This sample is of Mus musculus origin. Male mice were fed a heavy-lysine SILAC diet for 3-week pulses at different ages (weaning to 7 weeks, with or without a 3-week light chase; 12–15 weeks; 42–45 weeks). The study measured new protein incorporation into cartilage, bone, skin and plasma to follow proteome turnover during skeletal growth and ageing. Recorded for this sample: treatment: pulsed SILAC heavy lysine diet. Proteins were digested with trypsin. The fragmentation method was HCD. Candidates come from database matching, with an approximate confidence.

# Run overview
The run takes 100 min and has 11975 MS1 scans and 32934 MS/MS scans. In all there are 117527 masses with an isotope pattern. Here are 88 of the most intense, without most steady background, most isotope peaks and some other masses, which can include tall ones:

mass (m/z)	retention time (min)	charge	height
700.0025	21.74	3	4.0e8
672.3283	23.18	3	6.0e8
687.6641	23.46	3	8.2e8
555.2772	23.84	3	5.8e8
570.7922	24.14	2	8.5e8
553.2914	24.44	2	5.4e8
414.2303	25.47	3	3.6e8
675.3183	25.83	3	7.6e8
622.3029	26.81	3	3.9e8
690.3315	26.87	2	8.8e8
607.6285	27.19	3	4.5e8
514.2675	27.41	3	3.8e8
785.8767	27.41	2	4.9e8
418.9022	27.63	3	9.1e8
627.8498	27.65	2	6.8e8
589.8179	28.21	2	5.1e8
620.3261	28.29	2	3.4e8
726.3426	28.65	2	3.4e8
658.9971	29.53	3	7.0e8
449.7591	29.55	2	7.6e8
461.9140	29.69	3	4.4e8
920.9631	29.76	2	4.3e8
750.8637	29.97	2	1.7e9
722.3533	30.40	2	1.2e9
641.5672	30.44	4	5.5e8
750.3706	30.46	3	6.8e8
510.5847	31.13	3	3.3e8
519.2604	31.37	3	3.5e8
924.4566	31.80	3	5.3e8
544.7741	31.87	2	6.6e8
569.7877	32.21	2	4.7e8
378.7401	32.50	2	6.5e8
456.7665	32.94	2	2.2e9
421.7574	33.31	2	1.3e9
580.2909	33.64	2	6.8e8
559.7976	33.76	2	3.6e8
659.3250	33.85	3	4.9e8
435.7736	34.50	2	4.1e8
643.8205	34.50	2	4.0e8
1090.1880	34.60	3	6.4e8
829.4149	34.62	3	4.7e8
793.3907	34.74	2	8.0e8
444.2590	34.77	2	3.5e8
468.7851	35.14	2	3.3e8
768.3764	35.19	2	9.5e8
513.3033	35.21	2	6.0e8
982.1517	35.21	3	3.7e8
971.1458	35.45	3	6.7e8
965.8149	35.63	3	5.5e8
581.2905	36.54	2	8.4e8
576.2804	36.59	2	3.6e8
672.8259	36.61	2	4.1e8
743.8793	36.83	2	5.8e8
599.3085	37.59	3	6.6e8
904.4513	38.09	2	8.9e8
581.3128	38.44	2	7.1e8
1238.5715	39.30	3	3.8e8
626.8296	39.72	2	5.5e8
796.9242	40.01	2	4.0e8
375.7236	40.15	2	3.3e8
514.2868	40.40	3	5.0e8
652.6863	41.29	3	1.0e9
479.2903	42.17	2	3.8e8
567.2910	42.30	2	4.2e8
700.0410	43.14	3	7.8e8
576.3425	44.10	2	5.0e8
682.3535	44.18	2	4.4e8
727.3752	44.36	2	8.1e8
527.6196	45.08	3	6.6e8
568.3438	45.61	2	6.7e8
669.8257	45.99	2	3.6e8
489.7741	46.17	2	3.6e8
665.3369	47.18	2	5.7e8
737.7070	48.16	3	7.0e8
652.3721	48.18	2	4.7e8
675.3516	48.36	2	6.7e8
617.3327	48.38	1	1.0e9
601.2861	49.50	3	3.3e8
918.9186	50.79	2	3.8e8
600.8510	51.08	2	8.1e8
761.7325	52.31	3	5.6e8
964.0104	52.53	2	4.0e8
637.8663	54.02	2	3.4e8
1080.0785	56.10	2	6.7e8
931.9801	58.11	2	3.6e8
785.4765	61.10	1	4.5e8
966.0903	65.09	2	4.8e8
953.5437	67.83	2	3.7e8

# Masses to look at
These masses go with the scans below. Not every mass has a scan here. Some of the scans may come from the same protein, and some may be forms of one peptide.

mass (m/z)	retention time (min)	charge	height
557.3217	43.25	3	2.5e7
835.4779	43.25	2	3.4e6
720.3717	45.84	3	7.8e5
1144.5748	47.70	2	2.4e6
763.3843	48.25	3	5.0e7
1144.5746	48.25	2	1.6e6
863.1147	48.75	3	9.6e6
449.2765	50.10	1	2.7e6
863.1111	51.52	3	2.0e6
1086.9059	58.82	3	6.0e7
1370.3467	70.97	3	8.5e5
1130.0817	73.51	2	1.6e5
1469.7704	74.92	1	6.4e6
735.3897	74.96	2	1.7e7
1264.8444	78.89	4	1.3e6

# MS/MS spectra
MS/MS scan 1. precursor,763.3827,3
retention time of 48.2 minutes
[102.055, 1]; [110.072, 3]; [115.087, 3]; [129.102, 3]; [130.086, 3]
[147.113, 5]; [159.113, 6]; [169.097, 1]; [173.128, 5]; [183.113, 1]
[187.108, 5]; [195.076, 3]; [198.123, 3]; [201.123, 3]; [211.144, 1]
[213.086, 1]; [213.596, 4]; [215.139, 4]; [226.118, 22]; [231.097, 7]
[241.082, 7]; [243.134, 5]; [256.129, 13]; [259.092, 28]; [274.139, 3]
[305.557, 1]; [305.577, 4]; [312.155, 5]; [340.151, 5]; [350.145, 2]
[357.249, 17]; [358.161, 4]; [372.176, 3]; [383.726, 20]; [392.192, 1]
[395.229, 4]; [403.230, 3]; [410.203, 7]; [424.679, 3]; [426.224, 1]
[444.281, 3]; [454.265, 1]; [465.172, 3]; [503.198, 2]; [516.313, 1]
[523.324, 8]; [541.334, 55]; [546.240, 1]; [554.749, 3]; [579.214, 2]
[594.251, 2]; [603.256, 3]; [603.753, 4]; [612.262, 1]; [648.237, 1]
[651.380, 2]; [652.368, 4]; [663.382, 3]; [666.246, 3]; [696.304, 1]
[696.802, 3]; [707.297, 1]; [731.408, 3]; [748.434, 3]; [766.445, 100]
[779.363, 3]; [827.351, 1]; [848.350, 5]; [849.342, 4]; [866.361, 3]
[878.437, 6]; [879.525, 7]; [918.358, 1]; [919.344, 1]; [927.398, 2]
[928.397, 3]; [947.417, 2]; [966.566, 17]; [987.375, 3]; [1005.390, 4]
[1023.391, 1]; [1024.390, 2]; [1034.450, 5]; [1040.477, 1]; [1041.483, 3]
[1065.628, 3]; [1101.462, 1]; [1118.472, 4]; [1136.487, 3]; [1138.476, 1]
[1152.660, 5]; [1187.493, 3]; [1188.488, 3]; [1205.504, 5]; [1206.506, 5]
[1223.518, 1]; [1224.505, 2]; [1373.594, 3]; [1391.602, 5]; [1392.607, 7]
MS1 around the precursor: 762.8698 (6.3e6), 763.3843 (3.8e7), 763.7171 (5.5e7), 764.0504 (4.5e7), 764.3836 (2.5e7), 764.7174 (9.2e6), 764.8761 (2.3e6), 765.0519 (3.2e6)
Candidate peptides:
1. EEVPDHDNSLSVSIPQPSPLK (0.99)
Protein: Aggrecan core protein (Acan, Q61282)
Peak annotations: a1 (102.055), immonium H (110.072), y1-18 (129.102), y1-17 (130.086), y1 (147.113), int(SV-28) (159.113), int(SV-18) (169.097), int(SL-28) (173.128), int(SL-18) (183.113), int(SV) (187.108), int(PQ-28) (198.123), int(SL) (201.123), int(IP) (211.144), int(PD) (213.086), int(PQ) (226.118), a2 (231.097), b2-18 (241.082), int(SVS-18) (256.129), b2 (259.092), int(SVS) (274.139), int(VPD) (312.155), b3-18 (340.151), int(PDH) (350.145), y3 (357.249), b3 (358.161), y7^2+ (383.726), int(PSPL) (395.229), int(PQPS) (410.203), y4 (444.281), int(PDHD) (465.172), b9-18^2+ (503.198), y5-18 (523.324), y5 (541.334), int(PDHDN) (579.214), b11-18^2+ (603.256), b11-17^2+ (603.753), b11^2+ (612.262), y6-18 (651.380), y6-17 (652.368), int(PDHDNS) (666.246), b13-18^2+ (696.304), b13-17^2+ (696.802), b6 (707.297), y7-18 (748.434), y7 (766.445), y8 (879.525), b8-18 (918.358), b8-17 (919.344), y9 (966.566), b9-18 (1005.390), b9 (1023.391), y10 (1065.628), b10-18 (1118.472), b10 (1136.487), y11 (1152.660), b11-18 (1205.504), b11-18 isotope (1206.506), b11 (1223.518), b13-18 (1391.602), b13-18 isotope (1392.607)

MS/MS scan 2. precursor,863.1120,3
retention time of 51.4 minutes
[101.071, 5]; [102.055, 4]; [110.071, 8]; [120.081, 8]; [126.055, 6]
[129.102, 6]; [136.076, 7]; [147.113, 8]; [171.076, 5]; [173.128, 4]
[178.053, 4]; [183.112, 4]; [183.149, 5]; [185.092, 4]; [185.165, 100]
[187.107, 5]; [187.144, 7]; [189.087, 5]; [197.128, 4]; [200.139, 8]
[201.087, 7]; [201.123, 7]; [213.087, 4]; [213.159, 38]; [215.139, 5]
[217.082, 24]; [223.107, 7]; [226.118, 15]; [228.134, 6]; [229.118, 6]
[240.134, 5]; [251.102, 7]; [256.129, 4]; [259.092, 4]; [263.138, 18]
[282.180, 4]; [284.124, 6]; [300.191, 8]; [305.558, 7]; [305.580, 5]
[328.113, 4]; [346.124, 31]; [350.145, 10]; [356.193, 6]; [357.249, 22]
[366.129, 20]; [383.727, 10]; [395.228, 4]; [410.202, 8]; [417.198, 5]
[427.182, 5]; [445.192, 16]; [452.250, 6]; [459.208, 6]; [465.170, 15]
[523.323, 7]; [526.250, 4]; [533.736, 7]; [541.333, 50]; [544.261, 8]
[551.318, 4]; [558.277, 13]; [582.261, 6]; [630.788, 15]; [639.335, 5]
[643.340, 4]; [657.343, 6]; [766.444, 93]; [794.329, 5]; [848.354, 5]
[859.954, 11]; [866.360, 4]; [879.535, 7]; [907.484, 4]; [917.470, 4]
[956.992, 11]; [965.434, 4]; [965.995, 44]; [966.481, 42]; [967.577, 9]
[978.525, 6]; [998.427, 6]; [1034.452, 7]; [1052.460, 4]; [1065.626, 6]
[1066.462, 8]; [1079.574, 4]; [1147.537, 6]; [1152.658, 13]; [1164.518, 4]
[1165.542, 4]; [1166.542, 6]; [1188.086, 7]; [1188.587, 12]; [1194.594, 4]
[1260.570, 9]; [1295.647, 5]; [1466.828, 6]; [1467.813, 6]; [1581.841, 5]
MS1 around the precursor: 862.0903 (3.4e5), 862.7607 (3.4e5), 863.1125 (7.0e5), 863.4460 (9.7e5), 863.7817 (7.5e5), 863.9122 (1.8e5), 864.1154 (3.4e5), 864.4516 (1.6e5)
Against scan 1, this peptide measures about 299.19 Da heavier. The peaks in common include that scan's y1, y3, y5, y7, y7^2+, y8, y10 and y11. Shifted by that mass: that scan's b2 to 558.277 (b5 here), b3 to 657.343 (b6 here).
Candidate peptides:
1. VISEEVPDHDNSLSVSIPQPSPLK (0.99)
Protein: Aggrecan core protein (Acan, Q61282)
Peak annotations: immonium Q (101.071), immonium E (102.055), immonium H (110.071), y1-18 (129.102), y1 (147.113), int(IS-28) (173.128), int(IS-18) (183.112), int(PS) (185.092), a2 (185.165), int(SV) (187.107), int(SE-28) (189.087), int(VP) (197.128), int(IS) (201.123), int(PD) (213.087), b2 (213.159), int(SE) (217.082), int(PQ) (226.118), int(EV) (229.118), int(EE) (259.092), b3-18 (282.180), b3 (300.191), int(SEE-18) (328.113), int(SEE) (346.124), int(PDH) (350.145), y3 (357.249), y7^2+ (383.727), int(PSPL) (395.228), int(PQPS) (410.202), int(SEEV) (445.192), int(ISEE) (459.208), int(PDHD) (465.170), y5-18 (523.323), y5 (541.333), b5 (558.277), b6-18 (639.335), b6 (657.343), y7 (766.444), y16^2+ (859.954), y8 (879.535), y17^2+ (917.470), y18-18^2+ (956.992), y18^2+ (965.995), y10 (1065.626), y11 (1152.658), y22^2+ (1188.086), y22^2+ isotope (1188.587), y14 (1466.828), y15 (1581.841)

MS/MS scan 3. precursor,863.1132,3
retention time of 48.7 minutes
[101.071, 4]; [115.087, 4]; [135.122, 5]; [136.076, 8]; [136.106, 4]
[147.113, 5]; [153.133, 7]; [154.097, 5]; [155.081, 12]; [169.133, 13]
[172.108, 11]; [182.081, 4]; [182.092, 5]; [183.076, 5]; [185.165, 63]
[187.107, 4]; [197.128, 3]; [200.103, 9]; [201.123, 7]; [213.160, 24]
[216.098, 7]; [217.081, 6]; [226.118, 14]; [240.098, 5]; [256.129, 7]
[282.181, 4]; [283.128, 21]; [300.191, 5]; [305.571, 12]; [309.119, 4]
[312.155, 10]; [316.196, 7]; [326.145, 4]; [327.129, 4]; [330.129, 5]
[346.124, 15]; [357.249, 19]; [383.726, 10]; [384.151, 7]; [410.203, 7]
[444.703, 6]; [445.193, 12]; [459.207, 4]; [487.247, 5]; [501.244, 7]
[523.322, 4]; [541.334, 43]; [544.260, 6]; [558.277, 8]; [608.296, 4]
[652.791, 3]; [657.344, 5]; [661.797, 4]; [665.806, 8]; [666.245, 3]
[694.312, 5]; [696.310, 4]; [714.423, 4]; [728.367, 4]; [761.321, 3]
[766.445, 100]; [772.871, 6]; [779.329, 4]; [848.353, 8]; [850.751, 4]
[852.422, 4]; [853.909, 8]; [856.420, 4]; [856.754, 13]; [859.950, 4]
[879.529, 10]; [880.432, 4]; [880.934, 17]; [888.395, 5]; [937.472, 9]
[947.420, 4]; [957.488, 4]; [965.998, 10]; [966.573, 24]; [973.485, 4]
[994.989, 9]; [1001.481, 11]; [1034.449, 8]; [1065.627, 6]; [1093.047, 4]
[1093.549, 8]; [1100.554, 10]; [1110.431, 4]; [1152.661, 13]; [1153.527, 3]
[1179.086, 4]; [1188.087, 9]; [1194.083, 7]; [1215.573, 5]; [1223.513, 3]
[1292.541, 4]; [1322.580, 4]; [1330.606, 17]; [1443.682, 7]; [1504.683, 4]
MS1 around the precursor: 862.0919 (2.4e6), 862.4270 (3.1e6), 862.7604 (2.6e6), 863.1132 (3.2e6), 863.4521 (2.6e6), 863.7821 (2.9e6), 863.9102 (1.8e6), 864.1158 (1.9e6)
The same precursor as scan 2, but 3 min earlier. Recurring here: scan 2's y7, y7^2+, y8, y10, y11, y16^2+, y18^2+ and y22^2+.
Candidate peptides:
1. VISEEVPDHDNSLSVSIPQPSPLK (0.99)
Protein: Aggrecan core protein (Acan, Q61282)
Peak annotations: immonium Q (101.071), y1 (147.113), int(VP-28) (169.133), a2 (185.165), int(SV) (187.107), int(VP) (197.128), int(IS) (201.123), b2 (213.160), int(SE) (217.081), int(PQ) (226.118), b3-18 (282.181), b3 (300.191), int(VPD) (312.155), int(SEE) (346.124), y3 (357.249), y7^2+ (383.726), int(PQPS) (410.203), int(SEEV) (445.193), int(ISEE) (459.207), y5-18 (523.322), y5 (541.334), b5 (558.277), b12-18^2+ (652.791), b6 (657.344), b12^2+ (661.797), int(PDHDNS) (666.245), y7 (766.445), y16^2+ (859.950), y8 (879.529), y18-17^2+ (957.488), y18^2+ (965.998), y10 (1065.627), y11 (1152.661), y22-18^2+ (1179.086), y22^2+ (1188.087), b12 (1322.580), b14-18 (1504.683)

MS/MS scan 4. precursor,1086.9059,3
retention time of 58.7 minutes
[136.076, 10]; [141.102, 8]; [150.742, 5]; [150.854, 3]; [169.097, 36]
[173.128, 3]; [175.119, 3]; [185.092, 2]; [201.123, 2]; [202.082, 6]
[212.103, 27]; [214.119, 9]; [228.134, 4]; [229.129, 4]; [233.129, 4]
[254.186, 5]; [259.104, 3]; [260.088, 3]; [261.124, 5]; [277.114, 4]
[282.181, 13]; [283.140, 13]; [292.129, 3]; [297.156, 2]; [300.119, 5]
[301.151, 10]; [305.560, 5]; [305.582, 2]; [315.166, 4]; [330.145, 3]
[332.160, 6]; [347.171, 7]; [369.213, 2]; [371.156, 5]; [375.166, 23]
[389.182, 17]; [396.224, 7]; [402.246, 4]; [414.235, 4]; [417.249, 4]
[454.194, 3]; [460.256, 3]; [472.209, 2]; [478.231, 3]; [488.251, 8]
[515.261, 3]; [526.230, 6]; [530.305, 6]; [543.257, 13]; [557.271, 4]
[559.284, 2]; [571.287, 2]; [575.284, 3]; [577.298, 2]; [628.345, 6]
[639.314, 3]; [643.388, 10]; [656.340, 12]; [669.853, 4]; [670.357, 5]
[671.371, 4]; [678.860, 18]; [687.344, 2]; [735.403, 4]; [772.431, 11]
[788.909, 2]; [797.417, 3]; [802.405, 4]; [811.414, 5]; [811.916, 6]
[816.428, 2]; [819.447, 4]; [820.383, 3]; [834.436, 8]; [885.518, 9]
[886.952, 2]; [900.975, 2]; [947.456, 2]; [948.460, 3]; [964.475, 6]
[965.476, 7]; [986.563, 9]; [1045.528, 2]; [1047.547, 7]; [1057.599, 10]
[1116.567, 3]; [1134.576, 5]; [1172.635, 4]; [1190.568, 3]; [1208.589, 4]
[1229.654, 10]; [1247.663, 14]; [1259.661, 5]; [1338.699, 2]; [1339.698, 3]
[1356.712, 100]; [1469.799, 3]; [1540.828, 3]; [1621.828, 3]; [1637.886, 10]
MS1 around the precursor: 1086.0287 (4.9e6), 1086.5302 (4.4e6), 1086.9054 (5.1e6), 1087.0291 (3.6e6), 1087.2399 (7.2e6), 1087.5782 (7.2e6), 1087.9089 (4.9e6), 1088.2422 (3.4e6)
Candidate peptides:
1. VNSIYQDKVSLPNYPAIPSDATLEIQNLR (0.99)
Protein: Aggrecan core protein (Acan, Q61282)
Peak annotations: immonium Y (136.076), int(PA-28) (141.102), int(PA) (169.097), int(SI-28) (173.128), y1 (175.119), int(PS) (185.092), int(SI) (201.123), int(NS) (202.082), int(PN) (212.103), b2 (214.119), int(NL) (228.134), int(YP-28) (233.129), int(YP) (261.124), int(PAI) (282.181), b3-18 (283.140), int(YQ) (292.129), int(NSI-18) (297.156), int(PSD) (300.119), b3 (301.151), int(NSI) (315.166), int(YPA) (332.160), int(AIPS) (369.213), int(PSDA) (371.156), int(PNY) (375.166), b4-18 (396.224), y3 (402.246), b4 (414.235), int(NSIY) (478.231), int(LPNY) (488.251), y4 (530.305), int(PNYPA) (543.257), b5-18 (559.284), b5 (577.298), y5 (643.388), int(PNYPAI) (656.340), y12-18^2+ (669.853), y12-18^2+ isotope (670.357), y12^2+ (678.860), b6-18 (687.344), y13^2+ (735.403), y6 (772.431), b14-18^2+ (802.405), b14^2+ (811.414), b14^2+ isotope (811.916), y15^2+ (819.447), b7 (820.383), y7 (885.518), b16-17^2+ (886.952), y16^2+ (900.975), y8 (986.563), b9 (1047.547), y9 (1057.599), b10-18 (1116.567), b10 (1134.576), y10 (1172.635), b11-18 (1229.654), b11 (1247.663), y11 (1259.661), y12-18 (1338.699), y12-18 isotope (1339.698), y12 (1356.712), y13 (1469.799), y14 (1540.828), b14 (1621.828), y15 (1637.886)

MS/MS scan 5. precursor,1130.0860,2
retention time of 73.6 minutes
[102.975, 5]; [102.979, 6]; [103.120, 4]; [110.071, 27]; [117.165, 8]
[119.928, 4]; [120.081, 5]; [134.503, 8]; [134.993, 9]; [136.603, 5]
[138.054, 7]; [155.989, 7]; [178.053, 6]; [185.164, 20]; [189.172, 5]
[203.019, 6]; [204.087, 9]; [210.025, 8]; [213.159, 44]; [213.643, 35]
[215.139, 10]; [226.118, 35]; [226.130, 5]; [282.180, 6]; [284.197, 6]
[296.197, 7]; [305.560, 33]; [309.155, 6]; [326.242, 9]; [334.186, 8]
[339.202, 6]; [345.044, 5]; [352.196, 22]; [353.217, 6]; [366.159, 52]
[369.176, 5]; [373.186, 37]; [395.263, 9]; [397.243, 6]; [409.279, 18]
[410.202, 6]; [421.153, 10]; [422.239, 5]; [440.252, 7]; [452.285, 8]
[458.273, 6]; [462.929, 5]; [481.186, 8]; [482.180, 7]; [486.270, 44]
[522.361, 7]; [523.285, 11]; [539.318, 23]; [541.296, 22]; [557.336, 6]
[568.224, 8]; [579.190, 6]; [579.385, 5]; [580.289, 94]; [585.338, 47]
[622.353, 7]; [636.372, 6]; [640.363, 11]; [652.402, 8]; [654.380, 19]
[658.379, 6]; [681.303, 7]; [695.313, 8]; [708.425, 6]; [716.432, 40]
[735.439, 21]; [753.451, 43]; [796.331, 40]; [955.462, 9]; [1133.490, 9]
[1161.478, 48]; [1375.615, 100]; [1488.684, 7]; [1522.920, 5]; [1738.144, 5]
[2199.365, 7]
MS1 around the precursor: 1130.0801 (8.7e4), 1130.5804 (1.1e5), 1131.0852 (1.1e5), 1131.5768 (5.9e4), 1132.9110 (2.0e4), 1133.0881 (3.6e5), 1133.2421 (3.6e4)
Candidate peptides:
1. VLLGSSLTIPC[Carbamidomethyl]YFIDPMHPV (0.99)
Protein: Aggrecan core protein (Acan, Q61282)
Peak annotations: immonium H (110.071), immonium F (120.081), a2 (185.164), b2 (213.159), y2 (215.139), int(LLG) (284.197), b3 (326.242), y3-18 (334.186), y3 (352.196), int(PMH) (366.159), int(PC[Carbamidomethyl]Y) (421.153), b5-18 (452.285), int(DPMH) (481.186), b6-18 (539.318), b6 (557.336), int(PC[Carbamidomethyl]YF) (568.224), y5 (580.289), b7-18 (652.402), int(PC[Carbamidomethyl]YFI) (681.303), y6 (695.313), b8-18 (753.451), int(PC[Carbamidomethyl]YFID) (796.331), y8 (955.462), y11 (1375.615), y12 (1488.684)

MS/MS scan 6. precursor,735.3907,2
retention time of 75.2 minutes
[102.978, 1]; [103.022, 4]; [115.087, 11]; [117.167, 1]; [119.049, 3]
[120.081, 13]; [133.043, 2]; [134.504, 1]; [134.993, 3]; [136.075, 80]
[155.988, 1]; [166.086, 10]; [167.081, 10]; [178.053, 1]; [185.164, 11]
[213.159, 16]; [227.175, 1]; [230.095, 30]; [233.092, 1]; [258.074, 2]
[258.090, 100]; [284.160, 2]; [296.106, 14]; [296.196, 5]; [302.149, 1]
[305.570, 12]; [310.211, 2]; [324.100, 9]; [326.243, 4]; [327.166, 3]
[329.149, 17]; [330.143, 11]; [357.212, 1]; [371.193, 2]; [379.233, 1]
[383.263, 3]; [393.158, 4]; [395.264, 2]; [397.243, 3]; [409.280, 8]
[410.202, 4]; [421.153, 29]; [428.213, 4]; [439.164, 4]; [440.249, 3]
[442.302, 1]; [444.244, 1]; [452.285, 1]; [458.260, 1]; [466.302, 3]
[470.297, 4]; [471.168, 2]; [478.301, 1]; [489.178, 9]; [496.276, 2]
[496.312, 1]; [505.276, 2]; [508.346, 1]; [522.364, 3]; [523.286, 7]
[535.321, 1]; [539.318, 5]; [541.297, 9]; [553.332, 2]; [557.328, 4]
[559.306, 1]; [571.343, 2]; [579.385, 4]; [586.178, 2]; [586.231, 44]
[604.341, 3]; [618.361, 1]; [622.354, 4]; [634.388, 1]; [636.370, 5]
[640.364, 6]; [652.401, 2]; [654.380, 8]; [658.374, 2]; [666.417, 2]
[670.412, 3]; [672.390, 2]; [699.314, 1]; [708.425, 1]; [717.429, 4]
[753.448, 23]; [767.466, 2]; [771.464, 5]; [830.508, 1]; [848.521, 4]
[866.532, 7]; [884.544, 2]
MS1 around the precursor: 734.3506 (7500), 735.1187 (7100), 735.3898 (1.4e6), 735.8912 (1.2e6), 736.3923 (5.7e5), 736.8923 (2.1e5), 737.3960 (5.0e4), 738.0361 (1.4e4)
Against scan 5, the neutral mass is about 789.39 Da lighter. Recurring here: scan 5's b2, b3 and b6. Moved by the same mass: that scan's y11 to 586.231 (y4 here).
Candidate peptides:
1. VLLGSSLTIPC[Carbamidomethyl]YF (0.99)
Protein: Aggrecan core protein (Acan, Q61282)
Peak annotations: immonium F (120.081), immonium C(cam) (133.043), immonium Y (136.075), y1 (166.086), a2 (185.164), b2 (213.159), int(LL) (227.175), int(PC[Carbamidomethyl]-28) (230.095), int(PC[Carbamidomethyl]) (258.090), int(C[Carbamidomethyl]Y-28) (296.106), int(C[Carbamidomethyl]Y) (324.100), b3 (326.243), y2 (329.149), b4 (383.263), int(PC[Carbamidomethyl]Y) (421.153), a5 (442.302), b5-18 (452.285), b5 (470.297), y3-18 (471.168), y3 (489.178), b6-18 (539.318), b6 (557.328), y4 (586.231), b7-18 (652.401), b7 (670.412), y5 (699.314), b8-18 (753.448), b8 (771.464), b9-18 (866.532), b9 (884.544)

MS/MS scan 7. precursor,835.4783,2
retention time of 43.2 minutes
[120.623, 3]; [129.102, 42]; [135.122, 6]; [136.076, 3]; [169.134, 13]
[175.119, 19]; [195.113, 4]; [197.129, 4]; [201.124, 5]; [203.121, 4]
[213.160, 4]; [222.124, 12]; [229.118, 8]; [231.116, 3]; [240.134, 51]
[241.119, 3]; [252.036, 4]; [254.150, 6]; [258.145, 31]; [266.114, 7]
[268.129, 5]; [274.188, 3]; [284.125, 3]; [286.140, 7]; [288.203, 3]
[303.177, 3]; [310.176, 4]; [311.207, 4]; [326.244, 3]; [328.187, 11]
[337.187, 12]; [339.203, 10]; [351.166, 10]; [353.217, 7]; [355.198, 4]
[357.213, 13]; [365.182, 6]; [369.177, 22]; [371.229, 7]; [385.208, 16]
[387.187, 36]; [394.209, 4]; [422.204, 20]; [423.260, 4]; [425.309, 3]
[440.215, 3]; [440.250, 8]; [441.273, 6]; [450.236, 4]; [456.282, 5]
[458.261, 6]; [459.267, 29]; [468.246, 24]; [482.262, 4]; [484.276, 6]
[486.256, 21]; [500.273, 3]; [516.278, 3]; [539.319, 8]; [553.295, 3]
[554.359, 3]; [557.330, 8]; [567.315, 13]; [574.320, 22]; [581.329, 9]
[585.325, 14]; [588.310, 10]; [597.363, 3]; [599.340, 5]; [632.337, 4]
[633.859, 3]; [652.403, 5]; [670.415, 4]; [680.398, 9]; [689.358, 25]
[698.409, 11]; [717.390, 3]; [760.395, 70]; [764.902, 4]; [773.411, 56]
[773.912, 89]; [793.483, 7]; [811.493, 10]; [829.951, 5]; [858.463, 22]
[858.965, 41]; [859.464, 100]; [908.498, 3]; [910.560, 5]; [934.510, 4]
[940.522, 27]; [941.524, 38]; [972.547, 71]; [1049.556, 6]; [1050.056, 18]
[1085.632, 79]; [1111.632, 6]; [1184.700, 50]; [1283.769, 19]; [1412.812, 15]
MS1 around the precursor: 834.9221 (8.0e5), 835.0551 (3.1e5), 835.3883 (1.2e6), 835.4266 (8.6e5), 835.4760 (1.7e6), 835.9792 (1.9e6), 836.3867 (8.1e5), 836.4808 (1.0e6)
Candidate peptides:
1. EKEVVLLVATEGQVR (0.99)
Protein: Aggrecan core protein (Acan, Q61282)
Peak annotations: y1 (175.119), int(EV-28) (201.124), int(VL) (213.160), int(EV) (229.118), b2-18 (240.134), b2-17 (241.119), b2 (258.145), y2 (274.188), int(EVV-18) (310.176), int(VLL) (326.244), int(EVV) (328.187), int(KEV-18) (339.203), int(KEV) (357.213), b3-18 (369.177), b3 (387.187), int(VVLL) (425.309), int(EVVL) (441.273), int(KEVV) (456.282), a4 (458.261), y4 (459.267), b4-18 (468.246), b4 (486.256), a5 (557.330), b5-18 (567.315), b5 (585.325), y5 (588.310), a6 (670.415), b6-18 (680.398), y6 (689.358), b6 (698.409), y7 (760.395), b7-18 (793.483), b7 (811.493), y8 (859.464), b8 (910.560), y9 (972.547), y10 (1085.632), y11 (1184.700), y12 (1283.769), y13 (1412.812)

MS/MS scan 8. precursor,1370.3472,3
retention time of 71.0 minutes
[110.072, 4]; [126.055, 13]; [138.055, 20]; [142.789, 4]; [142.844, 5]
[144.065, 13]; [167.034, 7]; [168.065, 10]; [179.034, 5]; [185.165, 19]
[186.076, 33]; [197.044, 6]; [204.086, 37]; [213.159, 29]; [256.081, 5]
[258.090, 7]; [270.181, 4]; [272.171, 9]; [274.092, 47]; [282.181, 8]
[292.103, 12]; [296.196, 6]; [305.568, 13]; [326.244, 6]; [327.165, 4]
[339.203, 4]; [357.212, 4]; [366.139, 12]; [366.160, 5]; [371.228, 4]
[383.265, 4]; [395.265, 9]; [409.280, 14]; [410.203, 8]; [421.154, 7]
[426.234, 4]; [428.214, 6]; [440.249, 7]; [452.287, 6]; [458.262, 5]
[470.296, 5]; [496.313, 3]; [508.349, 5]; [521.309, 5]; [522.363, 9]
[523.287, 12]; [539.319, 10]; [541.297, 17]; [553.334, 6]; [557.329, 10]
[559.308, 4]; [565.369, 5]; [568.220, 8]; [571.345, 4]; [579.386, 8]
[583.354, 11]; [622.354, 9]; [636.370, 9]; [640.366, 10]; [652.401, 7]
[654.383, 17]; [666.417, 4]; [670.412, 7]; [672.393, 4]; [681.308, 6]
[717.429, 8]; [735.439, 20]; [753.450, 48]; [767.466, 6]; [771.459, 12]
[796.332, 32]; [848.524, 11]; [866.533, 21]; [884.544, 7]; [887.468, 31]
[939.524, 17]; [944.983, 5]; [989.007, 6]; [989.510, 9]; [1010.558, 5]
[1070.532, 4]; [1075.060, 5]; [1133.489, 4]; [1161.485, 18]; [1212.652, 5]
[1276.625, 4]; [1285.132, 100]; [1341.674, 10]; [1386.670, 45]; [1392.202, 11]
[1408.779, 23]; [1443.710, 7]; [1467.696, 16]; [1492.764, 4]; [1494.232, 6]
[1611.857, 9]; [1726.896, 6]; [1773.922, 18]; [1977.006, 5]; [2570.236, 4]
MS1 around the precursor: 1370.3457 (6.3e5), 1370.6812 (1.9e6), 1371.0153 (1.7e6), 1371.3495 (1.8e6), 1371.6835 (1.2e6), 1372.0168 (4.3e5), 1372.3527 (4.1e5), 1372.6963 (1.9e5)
Candidate peptides:
1. VLLGSSLTIPC[Carbamidomethyl]YFIDPMHPVTTAPSTAPLTPR with O-linked sugar of composition HexNAc1Hex1NeuAc1 (+656.228 Da) (unlocalised) (0.90)
Protein: Aggrecan core protein (Acan, Q61282)
Peak annotations: immonium H (110.072), oxonium HexNAc fragment (138.055), oxonium HexNAc fragment (144.065), oxonium HexNAc-2H2O (168.065), a2 (185.165), oxonium HexNAc-H2O (186.076), oxonium HexNAc (204.086), b2 (213.159), int(PC[Carbamidomethyl]) (258.090), y2 (272.171), oxonium NeuAc-H2O (274.092), int(APL) (282.181), oxonium NeuAc (292.103), b3 (326.244), oxonium HexHexNAc (366.139), int(PMH) (366.160), int(LLGS) (371.228), b4 (383.265), int(PC[Carbamidomethyl]Y) (421.154), b5-18 (452.287), b5 (470.296), b6-18 (539.319), b6 (557.329), int(PC[Carbamidomethyl]YF) (568.220), y5 (583.354), b7-18 (652.401), b7 (670.412), int(PC[Carbamidomethyl]YFI) (681.308), b8-18 (753.450), b8 (771.459), int(PC[Carbamidomethyl]YFID) (796.332), b9-18 (866.533), b9 (884.544), y17^2+ (887.468), y9 (939.524), y18^2+ (944.983), y10 (1010.558), y20^2+ (1075.060), y12 (1212.652), y23-17^2+ (1276.625), y23^2+ (1285.132), y24^2+ (1341.674), y25^2+ (1392.202), y14 (1408.779), Y0^2+ (1726.896), y17 (1773.922)

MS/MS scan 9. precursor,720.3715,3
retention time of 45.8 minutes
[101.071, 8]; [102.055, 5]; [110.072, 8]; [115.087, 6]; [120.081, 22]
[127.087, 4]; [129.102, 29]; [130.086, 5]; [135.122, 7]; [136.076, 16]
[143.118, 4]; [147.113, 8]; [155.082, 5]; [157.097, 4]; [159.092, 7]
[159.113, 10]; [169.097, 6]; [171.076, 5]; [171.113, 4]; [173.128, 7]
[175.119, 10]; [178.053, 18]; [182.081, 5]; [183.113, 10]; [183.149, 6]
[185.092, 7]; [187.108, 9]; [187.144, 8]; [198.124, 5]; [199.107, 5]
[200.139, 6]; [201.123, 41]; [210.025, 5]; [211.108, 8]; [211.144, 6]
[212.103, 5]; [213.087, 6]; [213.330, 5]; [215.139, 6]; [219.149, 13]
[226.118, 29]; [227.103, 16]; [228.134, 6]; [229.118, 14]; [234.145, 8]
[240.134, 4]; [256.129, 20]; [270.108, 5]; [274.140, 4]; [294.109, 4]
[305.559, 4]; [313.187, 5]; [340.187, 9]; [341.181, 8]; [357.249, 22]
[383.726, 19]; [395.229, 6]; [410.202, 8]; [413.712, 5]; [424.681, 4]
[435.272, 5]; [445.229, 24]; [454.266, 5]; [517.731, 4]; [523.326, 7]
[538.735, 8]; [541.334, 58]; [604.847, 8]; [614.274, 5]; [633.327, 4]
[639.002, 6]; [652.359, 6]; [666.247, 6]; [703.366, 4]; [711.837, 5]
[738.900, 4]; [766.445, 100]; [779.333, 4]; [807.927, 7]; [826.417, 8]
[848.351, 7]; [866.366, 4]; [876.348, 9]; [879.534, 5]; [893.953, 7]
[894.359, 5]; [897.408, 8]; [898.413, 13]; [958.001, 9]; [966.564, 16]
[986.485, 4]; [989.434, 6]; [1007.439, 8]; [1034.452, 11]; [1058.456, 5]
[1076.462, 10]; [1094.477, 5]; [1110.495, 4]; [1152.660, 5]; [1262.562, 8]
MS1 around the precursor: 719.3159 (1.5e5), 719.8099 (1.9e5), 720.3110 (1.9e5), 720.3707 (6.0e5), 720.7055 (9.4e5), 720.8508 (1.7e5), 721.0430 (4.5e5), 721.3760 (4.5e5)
Relative to scan 1, the neutral mass is about 129.03 Da lighter. Shared peaks include scan 1's y1, y3, y5, y7, y7^2+, y8, y9 and y11. Moved by the same mass: scan 1's b9 to 894.359 (b8 here), b10 to 1007.439 (b9 here), b11 to 1094.477 (b10 here).
Candidate peptides:
1. EVPDHDNSLSVSIPQPSPLK (0.99)
Protein: Aggrecan core protein (Acan, Q61282)
Peak annotations: immonium Q (101.071), a1 (102.055), immonium H (110.072), y1-18 (129.102), y1-17 (130.086), y1 (147.113), a2 (201.123), b2-18 (211.108), b2 (229.118), int(SVS-18) (256.129), int(SVS) (274.140), y3 (357.249), y7^2+ (383.726), int(PSPL) (395.229), int(PQPS) (410.202), y5-18 (523.326), b10-18^2+ (538.735), y5 (541.334), int(PDHDNS) (666.247), y7 (766.445), a8 (866.366), b8-18 (876.348), y8 (879.534), b8 (894.359), y9 (966.564), b9-18 (989.434), b9 (1007.439), b10-18 (1076.462), b10 (1094.477), y11 (1152.660), b12-18 (1262.562)

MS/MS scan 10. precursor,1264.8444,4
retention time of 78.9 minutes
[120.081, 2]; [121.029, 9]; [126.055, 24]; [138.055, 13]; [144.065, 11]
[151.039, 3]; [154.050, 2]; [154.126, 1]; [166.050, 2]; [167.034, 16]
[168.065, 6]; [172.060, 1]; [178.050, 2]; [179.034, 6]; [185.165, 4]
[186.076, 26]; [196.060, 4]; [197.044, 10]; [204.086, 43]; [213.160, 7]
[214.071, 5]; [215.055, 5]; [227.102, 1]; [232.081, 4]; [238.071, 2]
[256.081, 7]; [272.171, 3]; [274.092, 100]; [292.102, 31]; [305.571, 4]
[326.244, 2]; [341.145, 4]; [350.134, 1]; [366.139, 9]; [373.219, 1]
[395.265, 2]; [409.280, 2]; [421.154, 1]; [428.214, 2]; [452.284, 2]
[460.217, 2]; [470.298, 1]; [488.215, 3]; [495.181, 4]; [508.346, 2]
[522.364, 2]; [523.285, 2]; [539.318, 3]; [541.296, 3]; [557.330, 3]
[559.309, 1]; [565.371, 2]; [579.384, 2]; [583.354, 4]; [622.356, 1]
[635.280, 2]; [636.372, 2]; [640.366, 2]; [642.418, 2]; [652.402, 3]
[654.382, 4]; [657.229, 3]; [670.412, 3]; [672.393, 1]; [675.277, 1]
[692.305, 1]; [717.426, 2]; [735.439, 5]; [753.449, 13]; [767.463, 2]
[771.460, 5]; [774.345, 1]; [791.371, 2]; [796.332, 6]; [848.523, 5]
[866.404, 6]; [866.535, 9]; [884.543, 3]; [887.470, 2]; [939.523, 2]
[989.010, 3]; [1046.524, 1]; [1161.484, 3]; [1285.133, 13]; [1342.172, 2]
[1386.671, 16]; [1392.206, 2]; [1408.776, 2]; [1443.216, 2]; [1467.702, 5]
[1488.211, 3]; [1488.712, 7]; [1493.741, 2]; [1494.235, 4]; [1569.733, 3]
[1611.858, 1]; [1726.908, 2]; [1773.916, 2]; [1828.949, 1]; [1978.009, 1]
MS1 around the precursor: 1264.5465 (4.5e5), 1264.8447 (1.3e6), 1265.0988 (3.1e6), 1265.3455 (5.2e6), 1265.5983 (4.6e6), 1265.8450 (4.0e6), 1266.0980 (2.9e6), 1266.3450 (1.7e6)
Candidate peptides:
1. VLLGSSLTIPC[Carbamidomethyl]YFIDPMHPVTTAPSTAPLTPR plus O-linked sugar of composition HexNAc2Hex2NeuAc3 (+1603.551 Da), site not determined (0.90)
Protein: Aggrecan core protein (Acan, Q61282)
Peak annotations: immonium F (120.081), oxonium HexNAc fragment (138.055), oxonium HexNAc fragment (144.065), oxonium HexNAc-2H2O (168.065), a2 (185.165), oxonium HexNAc-H2O (186.076), oxonium HexNAc (204.086), b2 (213.160), y2 (272.171), oxonium NeuAc-H2O (274.092), oxonium NeuAc (292.102), b3 (326.244), oxonium HexHexNAc (366.139), y3 (373.219), int(PC[Carbamidomethyl]Y) (421.154), b5-18 (452.284), b5 (470.298), b6-18 (539.318), b6 (557.330), y5 (583.354), a7 (642.418), b7-18 (652.402), oxonium HexHexNAcNeuAc (657.229), b7 (670.412), b8-18 (753.449), b8 (771.460), int(PC[Carbamidomethyl]YFID) (796.332), b9-18 (866.535), b9 (884.543), y17^2+ (887.470), y9 (939.523), y23^2+ (1285.133), y25^2+ (1392.206), y14 (1408.776), Y0^2+ (1726.908), y17 (1773.916)

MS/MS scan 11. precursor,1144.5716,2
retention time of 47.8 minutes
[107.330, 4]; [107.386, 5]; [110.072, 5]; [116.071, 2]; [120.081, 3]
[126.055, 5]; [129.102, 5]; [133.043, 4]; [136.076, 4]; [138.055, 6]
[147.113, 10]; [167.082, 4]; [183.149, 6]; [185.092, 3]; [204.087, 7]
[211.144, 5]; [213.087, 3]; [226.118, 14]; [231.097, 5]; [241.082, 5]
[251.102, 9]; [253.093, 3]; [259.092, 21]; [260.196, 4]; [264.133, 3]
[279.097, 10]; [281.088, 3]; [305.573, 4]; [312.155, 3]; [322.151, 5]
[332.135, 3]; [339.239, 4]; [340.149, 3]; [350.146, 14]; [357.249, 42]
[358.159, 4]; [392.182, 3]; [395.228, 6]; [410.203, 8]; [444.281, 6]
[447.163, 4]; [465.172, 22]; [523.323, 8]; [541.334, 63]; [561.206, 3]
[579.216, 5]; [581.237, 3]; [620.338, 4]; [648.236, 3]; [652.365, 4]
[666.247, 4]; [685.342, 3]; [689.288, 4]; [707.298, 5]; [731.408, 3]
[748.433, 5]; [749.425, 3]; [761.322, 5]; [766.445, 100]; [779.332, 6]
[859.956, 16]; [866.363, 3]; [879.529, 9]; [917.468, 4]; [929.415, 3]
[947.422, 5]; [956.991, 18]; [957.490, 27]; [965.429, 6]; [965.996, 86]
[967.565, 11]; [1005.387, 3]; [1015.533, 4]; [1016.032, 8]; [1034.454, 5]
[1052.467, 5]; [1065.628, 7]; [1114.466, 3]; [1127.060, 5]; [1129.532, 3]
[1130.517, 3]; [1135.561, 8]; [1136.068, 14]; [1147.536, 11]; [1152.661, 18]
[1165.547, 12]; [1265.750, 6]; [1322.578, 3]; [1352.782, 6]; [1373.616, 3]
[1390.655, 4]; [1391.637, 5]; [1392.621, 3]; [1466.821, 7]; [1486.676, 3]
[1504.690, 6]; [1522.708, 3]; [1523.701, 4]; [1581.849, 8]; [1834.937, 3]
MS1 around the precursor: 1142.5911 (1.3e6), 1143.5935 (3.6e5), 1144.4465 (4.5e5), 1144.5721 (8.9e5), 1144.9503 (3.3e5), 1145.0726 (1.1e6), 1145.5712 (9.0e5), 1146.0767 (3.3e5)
The same neutral mass as scan 1, at another charge and at about the same time. Shared peaks include that scan's y1, y3, y4, y5, y7, y8, y10 and y11.
Candidate peptides:
1. EEVPDHDNSLSVSIPQPSPLK (0.99)
Protein: Aggrecan core protein (Acan, Q61282)
Peak annotations: immonium H (110.072), y1-18 (129.102), y1 (147.113), int(PS-18) (167.082), int(IP-28) (183.149), int(PS) (185.092), int(IP) (211.144), int(PD) (213.087), int(PQ) (226.118), a2 (231.097), b2-18 (241.082), int(DH) (253.093), b2 (259.092), y2 (260.196), int(VPD) (312.155), y3-18 (339.239), b3-18 (340.149), int(PDH) (350.146), y3 (357.249), b3 (358.159), int(PSPL) (395.228), int(PQPS) (410.203), y4 (444.281), int(PDHD) (465.172), y5-18 (523.323), y5 (541.334), int(PDHDN) (579.216), int(PQPSPL) (620.338), y6-17 (652.365), int(PDHDNS) (666.247), b6-18 (689.288), b6 (707.298), y7-18 (748.433), y7-17 (749.425), y7 (766.445), y16^2+ (859.956), y8 (879.529), y17^2+ (917.468), y18-18^2+ (956.991), y18-17^2+ (957.490), y18^2+ (965.996), b9-18 (1005.387), y19^2+ (1015.533), y19^2+ isotope (1016.032), y10 (1065.628), prec-18^2+ (1135.561), prec-17^2+ (1136.068), y11 (1152.661), y12 (1265.750), b12 (1322.578), y13 (1352.782), y14 (1466.821), b14-18 (1504.690), b14 (1522.708), b14 isotope (1523.701), y15 (1581.849)

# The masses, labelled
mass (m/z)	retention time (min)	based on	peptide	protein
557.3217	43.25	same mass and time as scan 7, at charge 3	EKEVVLLVATEGQVR	Acan
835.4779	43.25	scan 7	EKEVVLLVATEGQVR	Acan
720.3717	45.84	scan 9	EVPDHDNSLSVSIPQPSPLK	Acan
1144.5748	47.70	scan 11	EEVPDHDNSLSVSIPQPSPLK	Acan
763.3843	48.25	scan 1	EEVPDHDNSLSVSIPQPSPLK	Acan
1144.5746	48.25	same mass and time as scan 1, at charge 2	EEVPDHDNSLSVSIPQPSPLK	Acan
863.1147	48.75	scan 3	VISEEVPDHDNSLSVSIPQPSPLK	Acan
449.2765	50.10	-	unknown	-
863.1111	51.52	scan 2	VISEEVPDHDNSLSVSIPQPSPLK	Acan
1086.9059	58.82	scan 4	VNSIYQDKVSLPNYPAIPSDATLEIQNLR	Acan
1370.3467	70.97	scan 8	VLLGSSLTIPC[Carbamidomethyl]YFIDPMHPVTTAPSTAPLTPR plus O-linked sugar of composition HexNAc1Hex1NeuAc1 (+656.228 Da), site not determined	Acan
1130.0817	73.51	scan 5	VLLGSSLTIPC[Carbamidomethyl]YFIDPMHPV	Acan
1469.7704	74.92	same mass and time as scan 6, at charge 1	VLLGSSLTIPC[Carbamidomethyl]YF	Acan
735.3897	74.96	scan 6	VLLGSSLTIPC[Carbamidomethyl]YF	Acan
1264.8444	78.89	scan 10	VLLGSSLTIPC[Carbamidomethyl]YFIDPMHPVTTAPSTAPLTPR plus O-linked sugar of composition HexNAc2Hex2NeuAc3 (+1603.551 Da), site not determined	Acan

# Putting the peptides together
- Scans 1, 2, 3, 4, 5, 6, 7, 8, 9, 10 and 11: 8 peptides of Aggrecan core protein (Acan, Q61282). These scans cover residues 17-72 and 81-124 of its 2132 residues.